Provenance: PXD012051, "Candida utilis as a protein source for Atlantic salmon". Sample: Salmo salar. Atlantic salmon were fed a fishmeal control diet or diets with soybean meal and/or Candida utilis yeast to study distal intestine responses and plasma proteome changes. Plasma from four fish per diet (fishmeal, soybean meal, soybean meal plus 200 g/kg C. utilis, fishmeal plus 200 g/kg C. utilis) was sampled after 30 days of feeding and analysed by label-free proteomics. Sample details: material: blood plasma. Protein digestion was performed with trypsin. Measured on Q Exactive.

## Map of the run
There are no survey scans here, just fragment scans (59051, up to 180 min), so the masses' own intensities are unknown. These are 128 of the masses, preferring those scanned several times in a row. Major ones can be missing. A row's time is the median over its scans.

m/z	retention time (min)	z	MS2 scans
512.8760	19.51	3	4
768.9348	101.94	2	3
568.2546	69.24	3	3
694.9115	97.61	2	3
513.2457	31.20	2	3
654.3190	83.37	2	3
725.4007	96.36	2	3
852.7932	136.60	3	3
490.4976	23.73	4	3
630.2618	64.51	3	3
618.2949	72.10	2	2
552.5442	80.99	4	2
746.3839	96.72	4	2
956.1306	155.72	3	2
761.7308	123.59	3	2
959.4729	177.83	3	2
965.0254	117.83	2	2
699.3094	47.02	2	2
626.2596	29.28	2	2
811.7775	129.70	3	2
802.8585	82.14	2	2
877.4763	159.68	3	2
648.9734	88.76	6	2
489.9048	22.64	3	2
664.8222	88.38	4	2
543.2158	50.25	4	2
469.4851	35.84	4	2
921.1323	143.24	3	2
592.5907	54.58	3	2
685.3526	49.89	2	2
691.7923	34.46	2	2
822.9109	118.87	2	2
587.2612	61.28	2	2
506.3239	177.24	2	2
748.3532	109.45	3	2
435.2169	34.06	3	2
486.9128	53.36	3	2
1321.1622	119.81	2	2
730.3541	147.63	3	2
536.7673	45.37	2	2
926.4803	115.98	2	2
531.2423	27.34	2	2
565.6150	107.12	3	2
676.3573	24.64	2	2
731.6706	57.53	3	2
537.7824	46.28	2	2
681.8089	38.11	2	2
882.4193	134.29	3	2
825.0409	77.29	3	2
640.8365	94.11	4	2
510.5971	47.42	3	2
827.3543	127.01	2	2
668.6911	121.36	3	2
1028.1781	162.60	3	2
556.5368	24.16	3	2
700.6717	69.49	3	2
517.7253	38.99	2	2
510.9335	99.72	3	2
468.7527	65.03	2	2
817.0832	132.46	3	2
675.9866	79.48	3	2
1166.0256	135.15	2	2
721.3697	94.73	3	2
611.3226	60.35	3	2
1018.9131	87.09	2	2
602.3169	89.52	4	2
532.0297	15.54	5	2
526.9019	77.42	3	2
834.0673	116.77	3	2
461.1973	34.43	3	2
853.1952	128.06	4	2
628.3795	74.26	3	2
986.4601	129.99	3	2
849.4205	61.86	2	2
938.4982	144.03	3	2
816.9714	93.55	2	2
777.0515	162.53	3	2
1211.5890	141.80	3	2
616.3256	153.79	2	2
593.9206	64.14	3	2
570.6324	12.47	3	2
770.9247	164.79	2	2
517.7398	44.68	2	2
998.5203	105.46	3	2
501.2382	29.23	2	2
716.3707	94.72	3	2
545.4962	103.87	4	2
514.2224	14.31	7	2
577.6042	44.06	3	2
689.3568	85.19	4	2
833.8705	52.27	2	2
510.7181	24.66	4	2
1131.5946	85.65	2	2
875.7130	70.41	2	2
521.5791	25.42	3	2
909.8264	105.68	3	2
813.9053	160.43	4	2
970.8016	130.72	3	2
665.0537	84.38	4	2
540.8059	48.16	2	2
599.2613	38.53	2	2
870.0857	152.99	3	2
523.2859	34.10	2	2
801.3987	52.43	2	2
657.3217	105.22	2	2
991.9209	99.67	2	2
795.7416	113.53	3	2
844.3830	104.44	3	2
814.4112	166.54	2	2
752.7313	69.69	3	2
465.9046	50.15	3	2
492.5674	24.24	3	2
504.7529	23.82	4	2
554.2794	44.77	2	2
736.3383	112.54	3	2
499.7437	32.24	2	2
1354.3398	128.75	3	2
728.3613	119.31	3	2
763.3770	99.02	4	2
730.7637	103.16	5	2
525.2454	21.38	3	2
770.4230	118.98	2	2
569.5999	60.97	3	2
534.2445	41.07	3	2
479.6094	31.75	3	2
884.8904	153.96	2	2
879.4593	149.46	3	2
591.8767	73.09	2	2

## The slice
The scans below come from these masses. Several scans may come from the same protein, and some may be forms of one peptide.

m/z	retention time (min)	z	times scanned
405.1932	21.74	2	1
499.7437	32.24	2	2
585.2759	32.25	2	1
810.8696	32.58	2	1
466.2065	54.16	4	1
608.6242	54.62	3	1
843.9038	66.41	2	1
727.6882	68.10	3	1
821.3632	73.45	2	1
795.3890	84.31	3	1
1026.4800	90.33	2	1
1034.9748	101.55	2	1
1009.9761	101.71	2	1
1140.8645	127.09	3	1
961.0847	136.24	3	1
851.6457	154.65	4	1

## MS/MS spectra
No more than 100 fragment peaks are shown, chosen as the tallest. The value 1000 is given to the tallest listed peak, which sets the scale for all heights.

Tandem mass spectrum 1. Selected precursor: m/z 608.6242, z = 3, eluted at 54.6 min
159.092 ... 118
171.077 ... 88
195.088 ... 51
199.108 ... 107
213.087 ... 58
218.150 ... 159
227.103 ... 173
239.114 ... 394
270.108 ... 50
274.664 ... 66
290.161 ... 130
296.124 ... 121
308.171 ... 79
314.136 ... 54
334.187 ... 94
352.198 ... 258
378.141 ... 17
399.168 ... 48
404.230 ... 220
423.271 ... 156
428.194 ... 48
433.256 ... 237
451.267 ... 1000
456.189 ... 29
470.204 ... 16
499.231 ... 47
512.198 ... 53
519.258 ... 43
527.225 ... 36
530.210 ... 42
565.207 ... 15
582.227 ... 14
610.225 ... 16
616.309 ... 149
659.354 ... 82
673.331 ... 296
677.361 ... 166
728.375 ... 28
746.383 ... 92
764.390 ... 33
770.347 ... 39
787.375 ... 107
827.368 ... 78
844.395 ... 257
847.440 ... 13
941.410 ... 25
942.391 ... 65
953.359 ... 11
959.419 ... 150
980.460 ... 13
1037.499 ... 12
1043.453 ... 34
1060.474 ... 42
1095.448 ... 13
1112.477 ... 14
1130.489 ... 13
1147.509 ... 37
What it could be:
  HTIVPESTDGNGPDWAK	99%
Fragment annotation:
imm W: 159.092
int. PE-CO: 199.108
int. PD: 213.087
y2: 218.150
int. PE: 227.103
b2: 239.114
int. GPD: 270.108
b5++: 274.664
int. PES-H2O: 296.124
int. PES: 314.136
b3-H2O: 334.187
b3: 352.198
int. PDW: 399.168
y3: 404.230
a4: 423.271
b4-H2O: 433.256
b4: 451.267
int. GPDW: 456.189
int. PDWA: 470.204
y4: 519.258
int. PESTD: 530.210
y5: 616.309
b6-H2O: 659.354
y6: 673.331
b6: 677.361
b7-H2O: 746.383
b7: 764.390
y7-NH3: 770.347
y7: 787.375
y8-NH3: 827.368
y8: 844.395
y9-H2O: 941.410
y9-NH3: 942.391
y9: 959.419
b9: 980.460
b10: 1037.499
y10-NH3: 1043.453
y10: 1060.474
y11: 1147.509

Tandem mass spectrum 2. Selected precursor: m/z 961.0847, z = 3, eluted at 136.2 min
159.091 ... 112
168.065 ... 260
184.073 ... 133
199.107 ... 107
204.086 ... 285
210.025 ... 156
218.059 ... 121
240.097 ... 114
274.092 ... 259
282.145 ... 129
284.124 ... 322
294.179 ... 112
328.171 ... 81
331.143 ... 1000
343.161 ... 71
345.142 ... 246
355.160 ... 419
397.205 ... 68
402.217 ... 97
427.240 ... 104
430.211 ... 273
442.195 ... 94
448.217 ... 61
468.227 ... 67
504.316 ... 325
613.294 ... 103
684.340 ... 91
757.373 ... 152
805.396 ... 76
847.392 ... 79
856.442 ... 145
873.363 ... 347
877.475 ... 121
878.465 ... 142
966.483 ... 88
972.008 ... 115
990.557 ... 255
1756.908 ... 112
What it could be:
  C(+57.02)GLVPVMVEQYDADLC(+57.02)SAPGEASSYY	90%
Fragment annotation:
b2: 218.059
int. PGE: 284.124
int. PVM: 328.171
b3: 331.143
y2: 345.142
int. APGE: 355.160
a4: 402.217
int. VPVM: 427.240
b4: 430.211
int. PGEAS: 442.195
int. PVMVEQ: 684.340
b7: 757.373
b8: 856.442
y8: 873.363

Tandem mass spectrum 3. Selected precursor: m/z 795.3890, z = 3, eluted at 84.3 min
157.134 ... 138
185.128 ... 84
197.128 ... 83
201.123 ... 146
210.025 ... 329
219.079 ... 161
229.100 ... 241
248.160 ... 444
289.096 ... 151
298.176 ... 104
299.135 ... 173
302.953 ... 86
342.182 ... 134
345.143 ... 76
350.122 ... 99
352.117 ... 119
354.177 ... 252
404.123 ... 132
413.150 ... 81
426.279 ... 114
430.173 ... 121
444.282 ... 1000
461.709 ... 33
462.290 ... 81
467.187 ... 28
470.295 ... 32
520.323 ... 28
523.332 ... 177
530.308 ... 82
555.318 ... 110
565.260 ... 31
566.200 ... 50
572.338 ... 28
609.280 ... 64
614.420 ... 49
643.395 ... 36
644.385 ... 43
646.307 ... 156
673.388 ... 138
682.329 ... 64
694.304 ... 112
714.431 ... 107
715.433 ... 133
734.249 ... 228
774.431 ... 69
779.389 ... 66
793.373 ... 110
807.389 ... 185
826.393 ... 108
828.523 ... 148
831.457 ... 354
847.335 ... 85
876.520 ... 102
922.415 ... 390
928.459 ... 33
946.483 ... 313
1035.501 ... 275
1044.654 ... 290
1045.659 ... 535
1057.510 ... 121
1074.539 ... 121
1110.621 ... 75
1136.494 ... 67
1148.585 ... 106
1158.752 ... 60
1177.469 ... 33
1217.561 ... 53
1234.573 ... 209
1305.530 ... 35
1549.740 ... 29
What it could be:
  DLKSSDFELLC(+57.02)QDGTTQPVTK picked at isotope +2	99%
Fragment annotation:
int. PV: 197.128
a2: 201.123
y2: 248.160
int. C(+57.02)Q: 289.096
int. PVT: 298.176
int. C(+57.02)QD: 404.123
y4: 444.282
b8++: 461.709
y5-NH3: 555.318
y5: 572.338
y11-NH3++: 609.280
b6: 646.307
y6: 673.388
y7: 774.431
b7: 793.373
y8: 831.457
b8: 922.415
y9: 946.483
b9: 1035.501
y10-NH3: 1057.510
y10: 1074.539
b10: 1148.585
y11: 1234.573

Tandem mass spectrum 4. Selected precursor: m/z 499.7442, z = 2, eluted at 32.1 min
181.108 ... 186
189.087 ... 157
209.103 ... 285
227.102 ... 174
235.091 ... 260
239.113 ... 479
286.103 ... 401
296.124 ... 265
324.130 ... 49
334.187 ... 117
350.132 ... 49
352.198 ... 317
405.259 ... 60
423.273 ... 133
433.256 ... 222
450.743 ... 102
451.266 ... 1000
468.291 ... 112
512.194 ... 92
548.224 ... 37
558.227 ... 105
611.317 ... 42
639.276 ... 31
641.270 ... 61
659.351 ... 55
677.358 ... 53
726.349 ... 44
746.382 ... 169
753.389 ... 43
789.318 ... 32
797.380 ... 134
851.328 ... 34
Against scan 1, the neutral mass is about 825.38 Da lighter. Shared peaks include that scan's b2, b3, b4 and b6. Shifted by that mass: that scan's y10 to 235.091 (y2 here).
What it could be:
  HTIVPESTD	99%
Fragment annotation:
int. ST: 189.087
int. PE: 227.102
y2: 235.091
b2: 239.113
b3-H2O: 334.187
b3: 352.198
a4: 423.273
b4-H2O: 433.256
b4: 451.266
y5: 548.224
b6-H2O: 659.351
b6: 677.358
b7-H2O: 746.382

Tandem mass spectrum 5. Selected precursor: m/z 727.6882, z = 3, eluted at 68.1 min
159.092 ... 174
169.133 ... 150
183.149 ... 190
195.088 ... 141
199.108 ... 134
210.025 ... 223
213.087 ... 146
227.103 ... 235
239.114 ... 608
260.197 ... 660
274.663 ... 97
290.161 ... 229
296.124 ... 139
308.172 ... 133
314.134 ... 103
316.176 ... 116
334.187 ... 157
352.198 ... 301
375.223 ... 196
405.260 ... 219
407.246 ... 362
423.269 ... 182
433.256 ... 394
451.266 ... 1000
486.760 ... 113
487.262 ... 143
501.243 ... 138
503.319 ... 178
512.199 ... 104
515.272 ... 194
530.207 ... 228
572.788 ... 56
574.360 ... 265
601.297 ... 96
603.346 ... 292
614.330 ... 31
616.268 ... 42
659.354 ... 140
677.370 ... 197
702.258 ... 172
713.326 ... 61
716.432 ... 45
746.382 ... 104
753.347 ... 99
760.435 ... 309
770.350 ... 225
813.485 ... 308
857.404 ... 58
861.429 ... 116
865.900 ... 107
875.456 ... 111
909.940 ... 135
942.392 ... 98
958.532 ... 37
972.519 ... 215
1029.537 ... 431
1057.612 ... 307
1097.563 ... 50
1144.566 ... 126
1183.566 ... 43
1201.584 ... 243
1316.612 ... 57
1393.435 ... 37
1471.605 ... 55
Relative to scan 1, the neutral mass is about 357.19 Da heavier. Recurring here: scan 1's b2, b3, b4 and b5++. Shifted by that mass: scan 1's y7 to 1144.566 (y10 here), y8 to 1201.584 (y11 here), y9 to 1316.612 (y12 here).
What it could be:
  HTIVPESTDGN(+0.98)GPDWAKDLK	99%
Fragment annotation:
imm W: 159.092
int. PE-CO: 199.108
int. PD: 213.087
int. PE: 227.103
b2: 239.114
y2: 260.197
b5++: 274.663
int. PES-H2O: 296.124
int. PES: 314.134
b3-H2O: 334.187
b3: 352.198
y3: 375.223
a4: 423.269
b4-H2O: 433.256
b4: 451.266
y8++: 486.760
int. DWAK: 501.243
y4: 503.319
y9++: 515.272
int. PESTD: 530.207
y10++: 572.788
y5: 574.360
y11++: 601.297
b6-H2O: 659.354
int. PDWAKD: 713.326
b7-H2O: 746.382
y6: 760.435
y16++: 865.900
y7: 875.456
y8: 972.519
y9: 1029.537
y10: 1144.566
y11-H2O: 1183.566
y11: 1201.584
y12: 1316.612

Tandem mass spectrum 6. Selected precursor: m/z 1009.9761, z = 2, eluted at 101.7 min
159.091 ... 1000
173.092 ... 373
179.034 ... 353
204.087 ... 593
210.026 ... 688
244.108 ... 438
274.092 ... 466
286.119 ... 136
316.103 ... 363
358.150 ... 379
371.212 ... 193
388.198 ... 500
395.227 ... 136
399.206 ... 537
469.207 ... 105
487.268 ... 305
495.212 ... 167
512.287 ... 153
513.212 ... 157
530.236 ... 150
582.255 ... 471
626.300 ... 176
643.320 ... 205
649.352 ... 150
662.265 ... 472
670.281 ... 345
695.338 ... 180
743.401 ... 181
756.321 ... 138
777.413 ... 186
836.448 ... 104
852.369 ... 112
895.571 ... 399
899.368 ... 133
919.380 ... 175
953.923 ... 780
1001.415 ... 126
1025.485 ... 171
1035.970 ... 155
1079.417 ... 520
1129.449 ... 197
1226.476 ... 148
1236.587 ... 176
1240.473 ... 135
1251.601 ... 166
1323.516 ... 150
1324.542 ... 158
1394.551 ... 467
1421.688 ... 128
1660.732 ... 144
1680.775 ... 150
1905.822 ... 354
What it could be:
  IPMGLIHQETNDC(+57.02)DFTK	90%
Fragment annotation:
a4: 371.212
y3: 395.227
b4: 399.206
b5: 512.287
y5: 670.281
y7: 899.368
y9: 1129.449
y10-NH3: 1240.473
y11: 1394.551
y14-NH3: 1660.732
y16: 1905.822

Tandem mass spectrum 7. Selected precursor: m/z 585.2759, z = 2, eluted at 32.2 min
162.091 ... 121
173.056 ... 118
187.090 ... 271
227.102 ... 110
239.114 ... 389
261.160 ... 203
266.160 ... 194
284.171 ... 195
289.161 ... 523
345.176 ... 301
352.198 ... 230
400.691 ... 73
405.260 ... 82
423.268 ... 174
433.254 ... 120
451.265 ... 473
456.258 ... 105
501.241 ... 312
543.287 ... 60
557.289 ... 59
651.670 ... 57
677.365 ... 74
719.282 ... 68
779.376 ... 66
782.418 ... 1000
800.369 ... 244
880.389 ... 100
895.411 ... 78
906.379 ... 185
Relative to scan 4, the neutral mass is about 171.06 Da heavier. The peaks in common include scan 4's b2, b3, b4 and b6. Moved by the same mass: scan 4's y5 to 719.282 (y7 here).
What it could be:
  HTIVPESTDGN	85%
Fragment annotation:
y2-NH3: 173.056
b2: 239.114
b3: 352.198
a4: 423.268
b4-H2O: 433.254
b4: 451.265
b6: 677.365
y7: 719.282

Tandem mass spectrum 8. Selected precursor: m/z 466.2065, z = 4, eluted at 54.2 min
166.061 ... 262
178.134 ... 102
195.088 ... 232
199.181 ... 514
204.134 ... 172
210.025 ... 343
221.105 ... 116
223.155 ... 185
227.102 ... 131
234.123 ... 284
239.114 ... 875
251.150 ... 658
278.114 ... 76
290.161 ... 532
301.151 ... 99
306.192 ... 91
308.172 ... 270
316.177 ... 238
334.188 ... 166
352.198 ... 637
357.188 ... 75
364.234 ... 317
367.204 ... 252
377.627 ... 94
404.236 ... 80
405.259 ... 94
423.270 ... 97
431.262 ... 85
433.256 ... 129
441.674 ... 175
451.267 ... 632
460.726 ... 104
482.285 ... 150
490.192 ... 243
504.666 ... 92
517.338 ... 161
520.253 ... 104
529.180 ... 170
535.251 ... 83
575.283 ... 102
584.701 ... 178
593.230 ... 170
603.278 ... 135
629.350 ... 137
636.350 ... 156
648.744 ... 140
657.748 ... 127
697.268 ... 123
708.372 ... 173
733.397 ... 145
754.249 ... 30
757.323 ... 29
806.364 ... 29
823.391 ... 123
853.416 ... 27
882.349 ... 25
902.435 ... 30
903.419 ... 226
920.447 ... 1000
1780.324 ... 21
What it could be:
  HTIVPESTDGNGPDWAK and a calcium ion in place of two protons (+37.947 Da), position not fixed by the fragments	40%
Fragment annotation:
b2-H2O: 221.105
b2: 239.114
b3-H2O: 334.188
b3: 352.198
a4: 423.270
b4-H2O: 433.256
y8++: 441.674
b4: 451.267
y11++: 593.230
y12-H2O++: 648.744
y12++: 657.748
y13-H2O++: 697.268
y8: 882.349

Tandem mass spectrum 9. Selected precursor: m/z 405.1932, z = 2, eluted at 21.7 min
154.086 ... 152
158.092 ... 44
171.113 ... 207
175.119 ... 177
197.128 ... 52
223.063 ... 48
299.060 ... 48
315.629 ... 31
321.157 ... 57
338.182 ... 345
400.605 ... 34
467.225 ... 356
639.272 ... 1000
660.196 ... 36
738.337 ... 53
What it could be:
  AVGDEYR	99%
Fragment annotation:
y1-NH3: 158.092
b2: 171.113
y1: 175.119
y2-NH3: 321.157
y2: 338.182
y3: 467.225
y5: 639.272
y6: 738.337

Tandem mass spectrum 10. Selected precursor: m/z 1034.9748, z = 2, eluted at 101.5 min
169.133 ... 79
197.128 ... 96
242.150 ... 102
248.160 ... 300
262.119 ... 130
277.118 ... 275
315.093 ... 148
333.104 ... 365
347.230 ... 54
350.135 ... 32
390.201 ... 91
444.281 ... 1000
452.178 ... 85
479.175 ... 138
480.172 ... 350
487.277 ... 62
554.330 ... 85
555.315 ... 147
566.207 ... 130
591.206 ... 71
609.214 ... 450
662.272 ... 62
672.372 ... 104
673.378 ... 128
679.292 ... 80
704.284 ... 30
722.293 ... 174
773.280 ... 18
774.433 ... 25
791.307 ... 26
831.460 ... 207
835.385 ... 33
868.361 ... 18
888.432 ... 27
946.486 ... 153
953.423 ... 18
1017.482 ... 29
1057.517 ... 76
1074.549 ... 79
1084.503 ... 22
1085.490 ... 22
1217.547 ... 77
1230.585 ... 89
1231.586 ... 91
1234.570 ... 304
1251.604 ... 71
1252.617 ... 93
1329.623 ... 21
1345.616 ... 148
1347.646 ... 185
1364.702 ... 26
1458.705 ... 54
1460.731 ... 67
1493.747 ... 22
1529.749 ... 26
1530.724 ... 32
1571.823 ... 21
What it could be:
  (+43.01)-SSDFELLC(+57.02)QDGTTQPVTK	90%
Fragment annotation:
int. PV-CO: 169.133
int. PV: 197.128
y2: 248.160
int. FE: 277.118
b3-H2O: 315.093
b3: 333.104
y3: 347.230
int. SDF: 350.135
int. FEL: 390.201
y4: 444.281
a4: 452.178
int. SDFE: 479.175
b4: 480.172
y5-H2O: 554.330
y5-NH3: 555.315
b5-H2O: 591.206
b5: 609.214
y6: 673.378
b6-H2O: 704.284
b6: 722.293
y7: 774.433
y8: 831.460
b7: 835.385
y9: 946.486
y10-NH3: 1057.517
y10: 1074.549
y11-NH3: 1217.547
y11: 1234.570
y12-H2O: 1329.623
y12: 1347.646
y13: 1460.731

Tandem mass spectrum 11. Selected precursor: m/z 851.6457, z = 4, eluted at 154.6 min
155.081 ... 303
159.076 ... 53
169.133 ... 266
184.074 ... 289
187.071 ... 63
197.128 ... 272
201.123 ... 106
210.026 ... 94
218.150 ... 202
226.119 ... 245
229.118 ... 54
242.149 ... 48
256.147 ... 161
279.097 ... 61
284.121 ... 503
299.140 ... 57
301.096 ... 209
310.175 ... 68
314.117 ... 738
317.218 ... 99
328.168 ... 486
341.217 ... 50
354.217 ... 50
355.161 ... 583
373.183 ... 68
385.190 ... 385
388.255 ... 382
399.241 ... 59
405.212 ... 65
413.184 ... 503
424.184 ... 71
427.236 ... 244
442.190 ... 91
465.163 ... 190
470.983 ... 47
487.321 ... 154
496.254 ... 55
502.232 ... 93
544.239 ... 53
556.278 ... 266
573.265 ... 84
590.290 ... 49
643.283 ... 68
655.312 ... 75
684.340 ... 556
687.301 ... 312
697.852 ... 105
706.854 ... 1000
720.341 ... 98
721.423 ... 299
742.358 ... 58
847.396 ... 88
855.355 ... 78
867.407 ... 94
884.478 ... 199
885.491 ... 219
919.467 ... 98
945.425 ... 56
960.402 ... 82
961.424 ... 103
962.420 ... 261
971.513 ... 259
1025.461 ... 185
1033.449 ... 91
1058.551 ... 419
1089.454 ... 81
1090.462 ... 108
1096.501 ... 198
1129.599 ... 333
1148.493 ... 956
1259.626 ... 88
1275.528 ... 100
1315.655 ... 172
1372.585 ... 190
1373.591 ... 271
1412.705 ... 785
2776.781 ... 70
What it could be:
  C(+39.99)GLVPVMVEQYDADLC(+57.02)SAPGEASSYYAVAVAK	40%
Fragment annotation:
y2-NH3: 201.123
y2: 218.150
int. APG: 226.119
int. AVA: 242.149
b3: 314.117
y3: 317.218
int. PVM: 328.168
int. AVAV: 341.217
int. APGE: 355.161
a4: 385.190
y4: 388.255
int. YAVA: 405.212
b4: 413.184
int. VPVM: 427.236
int. PGEAS: 442.190
int. YDAD: 465.163
y5: 487.321
int. PVMVE: 556.278
int. PVMVEQ: 684.340
y14-H2O++: 697.852
y14++: 706.854
y7: 721.423
prec-NH3++++: 847.396
y8: 884.478
y9: 971.513
y10: 1058.551
b10: 1096.501
y11: 1129.599
y13: 1315.655
y14: 1412.705

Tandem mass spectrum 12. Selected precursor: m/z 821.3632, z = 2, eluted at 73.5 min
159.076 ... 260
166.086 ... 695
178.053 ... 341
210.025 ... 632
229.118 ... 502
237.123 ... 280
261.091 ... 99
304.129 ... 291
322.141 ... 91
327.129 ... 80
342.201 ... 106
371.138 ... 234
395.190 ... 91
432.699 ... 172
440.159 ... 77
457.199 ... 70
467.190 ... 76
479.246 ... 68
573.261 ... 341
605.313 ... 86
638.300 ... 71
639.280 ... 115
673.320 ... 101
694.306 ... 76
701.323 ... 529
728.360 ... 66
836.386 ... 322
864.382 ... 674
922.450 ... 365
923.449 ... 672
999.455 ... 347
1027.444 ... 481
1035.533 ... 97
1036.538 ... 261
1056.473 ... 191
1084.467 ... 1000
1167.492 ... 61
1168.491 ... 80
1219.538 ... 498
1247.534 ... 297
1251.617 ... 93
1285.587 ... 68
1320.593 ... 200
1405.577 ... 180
What it could be:
  ARSEEQYYGYTGAF	99%
Fragment annotation:
int. TG: 159.076
y1: 166.086
y2: 237.123
int. GYT-H2O: 304.129
int. GYT: 322.141
y4: 395.190
b7++: 432.699
b5: 573.261
a6: 673.320
b12-H2O++: 694.306
b6: 701.323
a7: 836.386
b7: 864.382
a8: 999.455
b8: 1027.444
a9: 1056.473
b9: 1084.467
a10: 1219.538
b10: 1247.534
b12: 1405.577

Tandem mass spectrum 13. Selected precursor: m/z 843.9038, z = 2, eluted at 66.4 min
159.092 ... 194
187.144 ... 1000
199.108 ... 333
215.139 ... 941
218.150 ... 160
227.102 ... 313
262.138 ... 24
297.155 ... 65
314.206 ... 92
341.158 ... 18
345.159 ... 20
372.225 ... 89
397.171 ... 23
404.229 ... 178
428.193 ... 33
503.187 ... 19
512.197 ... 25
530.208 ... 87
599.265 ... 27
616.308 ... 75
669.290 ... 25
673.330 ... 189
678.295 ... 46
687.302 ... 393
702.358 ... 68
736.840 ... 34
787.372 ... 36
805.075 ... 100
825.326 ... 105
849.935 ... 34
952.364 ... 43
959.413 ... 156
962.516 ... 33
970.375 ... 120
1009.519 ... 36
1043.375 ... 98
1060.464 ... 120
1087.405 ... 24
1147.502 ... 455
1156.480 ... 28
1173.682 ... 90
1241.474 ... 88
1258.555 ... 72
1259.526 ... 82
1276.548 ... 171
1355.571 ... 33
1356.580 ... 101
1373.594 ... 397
Against scan 1, the neutral mass is about 137.06 Da lighter. Recurring here: scan 1's y2, y3, y5, y6, y7, y9, y10 and y11. Shifted by that mass: that scan's b3 to 215.139 (b2 here), b4 to 314.206 (b3 here).
What it could be:
  TIVPESTDGNGPDWAK	99%
Fragment annotation:
imm W: 159.092
a2: 187.144
int. PE-CO: 199.108
b2: 215.139
y2: 218.150
int. PE: 227.102
b3: 314.206
y3: 404.229
int. PESTD: 530.208
y5: 616.308
y6: 673.330
y13-H2O++: 678.295
y13++: 687.302
y14++: 736.840
y7: 787.372
y9: 959.413
y10: 1060.464
y11: 1147.502
y12-NH3: 1259.526
y12: 1276.548
y13-NH3: 1356.580
y13: 1373.594

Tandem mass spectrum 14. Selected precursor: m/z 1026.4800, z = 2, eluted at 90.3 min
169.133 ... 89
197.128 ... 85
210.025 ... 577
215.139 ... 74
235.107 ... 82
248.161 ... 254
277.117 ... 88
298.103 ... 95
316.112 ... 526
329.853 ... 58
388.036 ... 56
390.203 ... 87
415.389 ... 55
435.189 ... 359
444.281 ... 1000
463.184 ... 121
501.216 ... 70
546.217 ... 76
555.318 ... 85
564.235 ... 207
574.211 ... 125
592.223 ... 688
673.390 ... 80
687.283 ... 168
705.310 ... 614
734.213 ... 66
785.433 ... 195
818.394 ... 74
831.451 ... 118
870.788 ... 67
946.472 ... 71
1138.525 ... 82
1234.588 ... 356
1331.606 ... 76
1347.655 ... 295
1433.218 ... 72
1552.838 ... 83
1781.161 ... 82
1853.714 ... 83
Relative to scan 10, the neutral mass is about 16.99 Da lighter. Recurring here: scan 10's y2, y4, y6, y8, y9, y11 and y12. Moved by the same mass: that scan's b3 to 316.112, b4 to 463.184, b5 to 592.223, b6 to 705.310, b7 to 818.394.
What it could be:
  (+26.02)-SSDFELLC(+57.02)QDGTTQPVTK	90%
Fragment annotation:
int. PV-CO: 169.133
int. PV: 197.128
y2: 248.161
int. FE: 277.117
b3-H2O: 298.103
b3: 316.112
int. FEL: 390.203
a4: 435.189
y4: 444.281
b4: 463.184
y5-NH3: 555.318
b5-H2O: 574.211
b5: 592.223
y6: 673.390
b6: 705.310
b7: 818.394
y8: 831.451
y9: 946.472
y11: 1234.588
y12: 1347.655

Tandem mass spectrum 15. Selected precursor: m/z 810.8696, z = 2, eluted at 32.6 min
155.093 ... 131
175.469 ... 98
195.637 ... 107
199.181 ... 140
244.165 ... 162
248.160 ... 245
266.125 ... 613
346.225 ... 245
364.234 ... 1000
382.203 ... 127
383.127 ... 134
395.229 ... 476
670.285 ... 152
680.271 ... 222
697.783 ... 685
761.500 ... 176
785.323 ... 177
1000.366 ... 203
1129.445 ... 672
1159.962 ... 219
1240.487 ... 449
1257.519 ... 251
Against scan 6, this peptide measures about 398.21 Da lighter. Shared peaks include scan 6's y3, y5 and y9.
What it could be:
  LIHQETNDC(+57.02)DFTK	99%
Fragment annotation:
a2: 199.181
y2: 248.160
int. HQ: 266.125
b3-H2O: 346.225
b3: 364.234
y3: 395.229
y5: 670.285
y11++: 697.783
y6: 785.323
y9: 1129.445
y10-NH3: 1240.487
y10: 1257.519

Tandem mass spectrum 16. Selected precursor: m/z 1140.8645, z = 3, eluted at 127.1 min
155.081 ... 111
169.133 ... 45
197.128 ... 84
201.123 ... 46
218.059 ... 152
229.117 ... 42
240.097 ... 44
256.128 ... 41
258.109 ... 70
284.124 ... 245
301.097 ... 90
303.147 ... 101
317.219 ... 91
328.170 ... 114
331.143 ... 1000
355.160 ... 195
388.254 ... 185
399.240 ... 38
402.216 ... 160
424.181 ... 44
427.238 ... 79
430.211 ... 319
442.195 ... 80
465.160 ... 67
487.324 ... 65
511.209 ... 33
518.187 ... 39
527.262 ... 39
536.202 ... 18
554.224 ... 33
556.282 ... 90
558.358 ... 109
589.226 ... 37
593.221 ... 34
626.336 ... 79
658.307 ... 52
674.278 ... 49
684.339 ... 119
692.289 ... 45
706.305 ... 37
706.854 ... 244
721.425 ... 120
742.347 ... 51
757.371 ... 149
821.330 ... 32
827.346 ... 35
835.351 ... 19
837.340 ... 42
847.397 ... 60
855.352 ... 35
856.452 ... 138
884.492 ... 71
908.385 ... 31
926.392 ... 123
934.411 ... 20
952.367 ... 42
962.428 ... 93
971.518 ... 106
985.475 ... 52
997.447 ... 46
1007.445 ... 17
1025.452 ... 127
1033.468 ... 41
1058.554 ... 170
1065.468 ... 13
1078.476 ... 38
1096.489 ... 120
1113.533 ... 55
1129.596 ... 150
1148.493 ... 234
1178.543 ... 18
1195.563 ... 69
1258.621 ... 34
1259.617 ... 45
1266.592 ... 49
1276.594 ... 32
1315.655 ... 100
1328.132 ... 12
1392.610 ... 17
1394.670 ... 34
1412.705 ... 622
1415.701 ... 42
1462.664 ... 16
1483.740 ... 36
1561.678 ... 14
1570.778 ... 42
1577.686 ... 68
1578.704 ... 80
Against scan 2, this peptide measures about 539.34 Da heavier. Recurring here: scan 2's b2, b3, b4, b7 and b8. Moved by the same mass: scan 2's y2 to 884.492 (y8 here), y8 to 1412.705 (y14 here).
What it could be:
  C(+57.02)GLVPVMVEQYDADLC(+57.02)SAPGEASSYYAVAVAK	99%
Fragment annotation:
int. PG: 155.081
int. VP-CO: 169.133
int. VP: 197.128
y2-NH3: 201.123
b2: 218.059
int. VE: 229.117
int. EQ-H2O: 240.097
int. SAP: 256.128
int. EQ: 258.109
int. PGE: 284.124
a3: 303.147
y3: 317.219
int. PVM: 328.170
b3: 331.143
int. APGE: 355.160
y4: 388.254
a4: 402.216
int. VPVM: 427.238
b4: 430.211
int. PGEAS: 442.195
int. YDAD: 465.160
y5: 487.324
b5: 527.262
int. EQYD: 536.202
y11-H2O++: 556.282
y6: 558.358
b6: 626.336
int. PVMVEQ: 684.339
y14++: 706.854
y7: 721.425
b7: 757.371
b8: 856.452
y8: 884.492
y9: 971.518
b9: 985.475
y10: 1058.554
b10: 1113.533
y11: 1129.596
y12: 1258.621
y12 isotope: 1259.617
b11: 1276.594
y13: 1315.655
y14-H2O: 1394.670
y14: 1412.705
b13: 1462.664
y15: 1483.740
y16: 1570.778
b14: 1577.686

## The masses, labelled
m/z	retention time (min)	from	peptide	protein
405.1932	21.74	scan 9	AVGDEYR	tf1
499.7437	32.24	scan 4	HTIVPESTD	tf1 (or a close relative)
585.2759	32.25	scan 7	HTIVPESTDGN	tf1 (or a close relative)
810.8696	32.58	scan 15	LIHQETNDC(+57.02)DFTK	tf1 (or a close relative)
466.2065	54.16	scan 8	HTIVPESTDGNGPDWAK with a calcium ion in place of two protons (+37.947 Da); the site is not settled (only a guess)	tf1 (or a close relative), if the peptide is right
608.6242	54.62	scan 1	HTIVPESTDGNGPDWAK	tf1 (or a close relative)
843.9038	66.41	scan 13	TIVPESTDGNGPDWAK	tf1 (or a close relative)
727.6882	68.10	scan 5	HTIVPESTDGN(+0.98)GPDWAKDLK	tf1 (or a close relative)
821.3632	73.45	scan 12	ARSEEQYYGYTGAF	tf1 (or a close relative)
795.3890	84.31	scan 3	DLKSSDFELLC(+57.02)QDGTTQPVTK picked at isotope +2	tf1 (or a close relative)
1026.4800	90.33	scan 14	(+26.02)-SSDFELLC(+57.02)QDGTTQPVTK	tf1 (or a close relative)
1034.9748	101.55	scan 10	(+43.01)-SSDFELLC(+57.02)QDGTTQPVTK	tf1 (or a close relative)
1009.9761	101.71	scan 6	IPMGLIHQETNDC(+57.02)DFTK	tf1 (or a close relative)
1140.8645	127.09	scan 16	C(+57.02)GLVPVMVEQYDADLC(+57.02)SAPGEASSYYAVAVAK	tf1 (or a close relative)
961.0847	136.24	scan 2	C(+57.02)GLVPVMVEQYDADLC(+57.02)SAPGEASSYY	tf1 (or a close relative)
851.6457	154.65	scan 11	C(+39.99)GLVPVMVEQYDADLC(+57.02)SAPGEASSYYAVAVAK (only a guess)	tf1 (or a close relative), if the peptide is right

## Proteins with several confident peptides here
- Scans 1, 2, 3, 4, 5, 6, 7, 9, 10, 12, 13, 14, 15 and 16: 13 peptides of Serotransferrin-1 (tf1, P80426). These scans cover residues 404-435, 463-479, 505-511, 514-527 and 542-579 of its 690 residues. 12 of the peptides could also come from a close relative. Scans 8 and 11 may belong here too.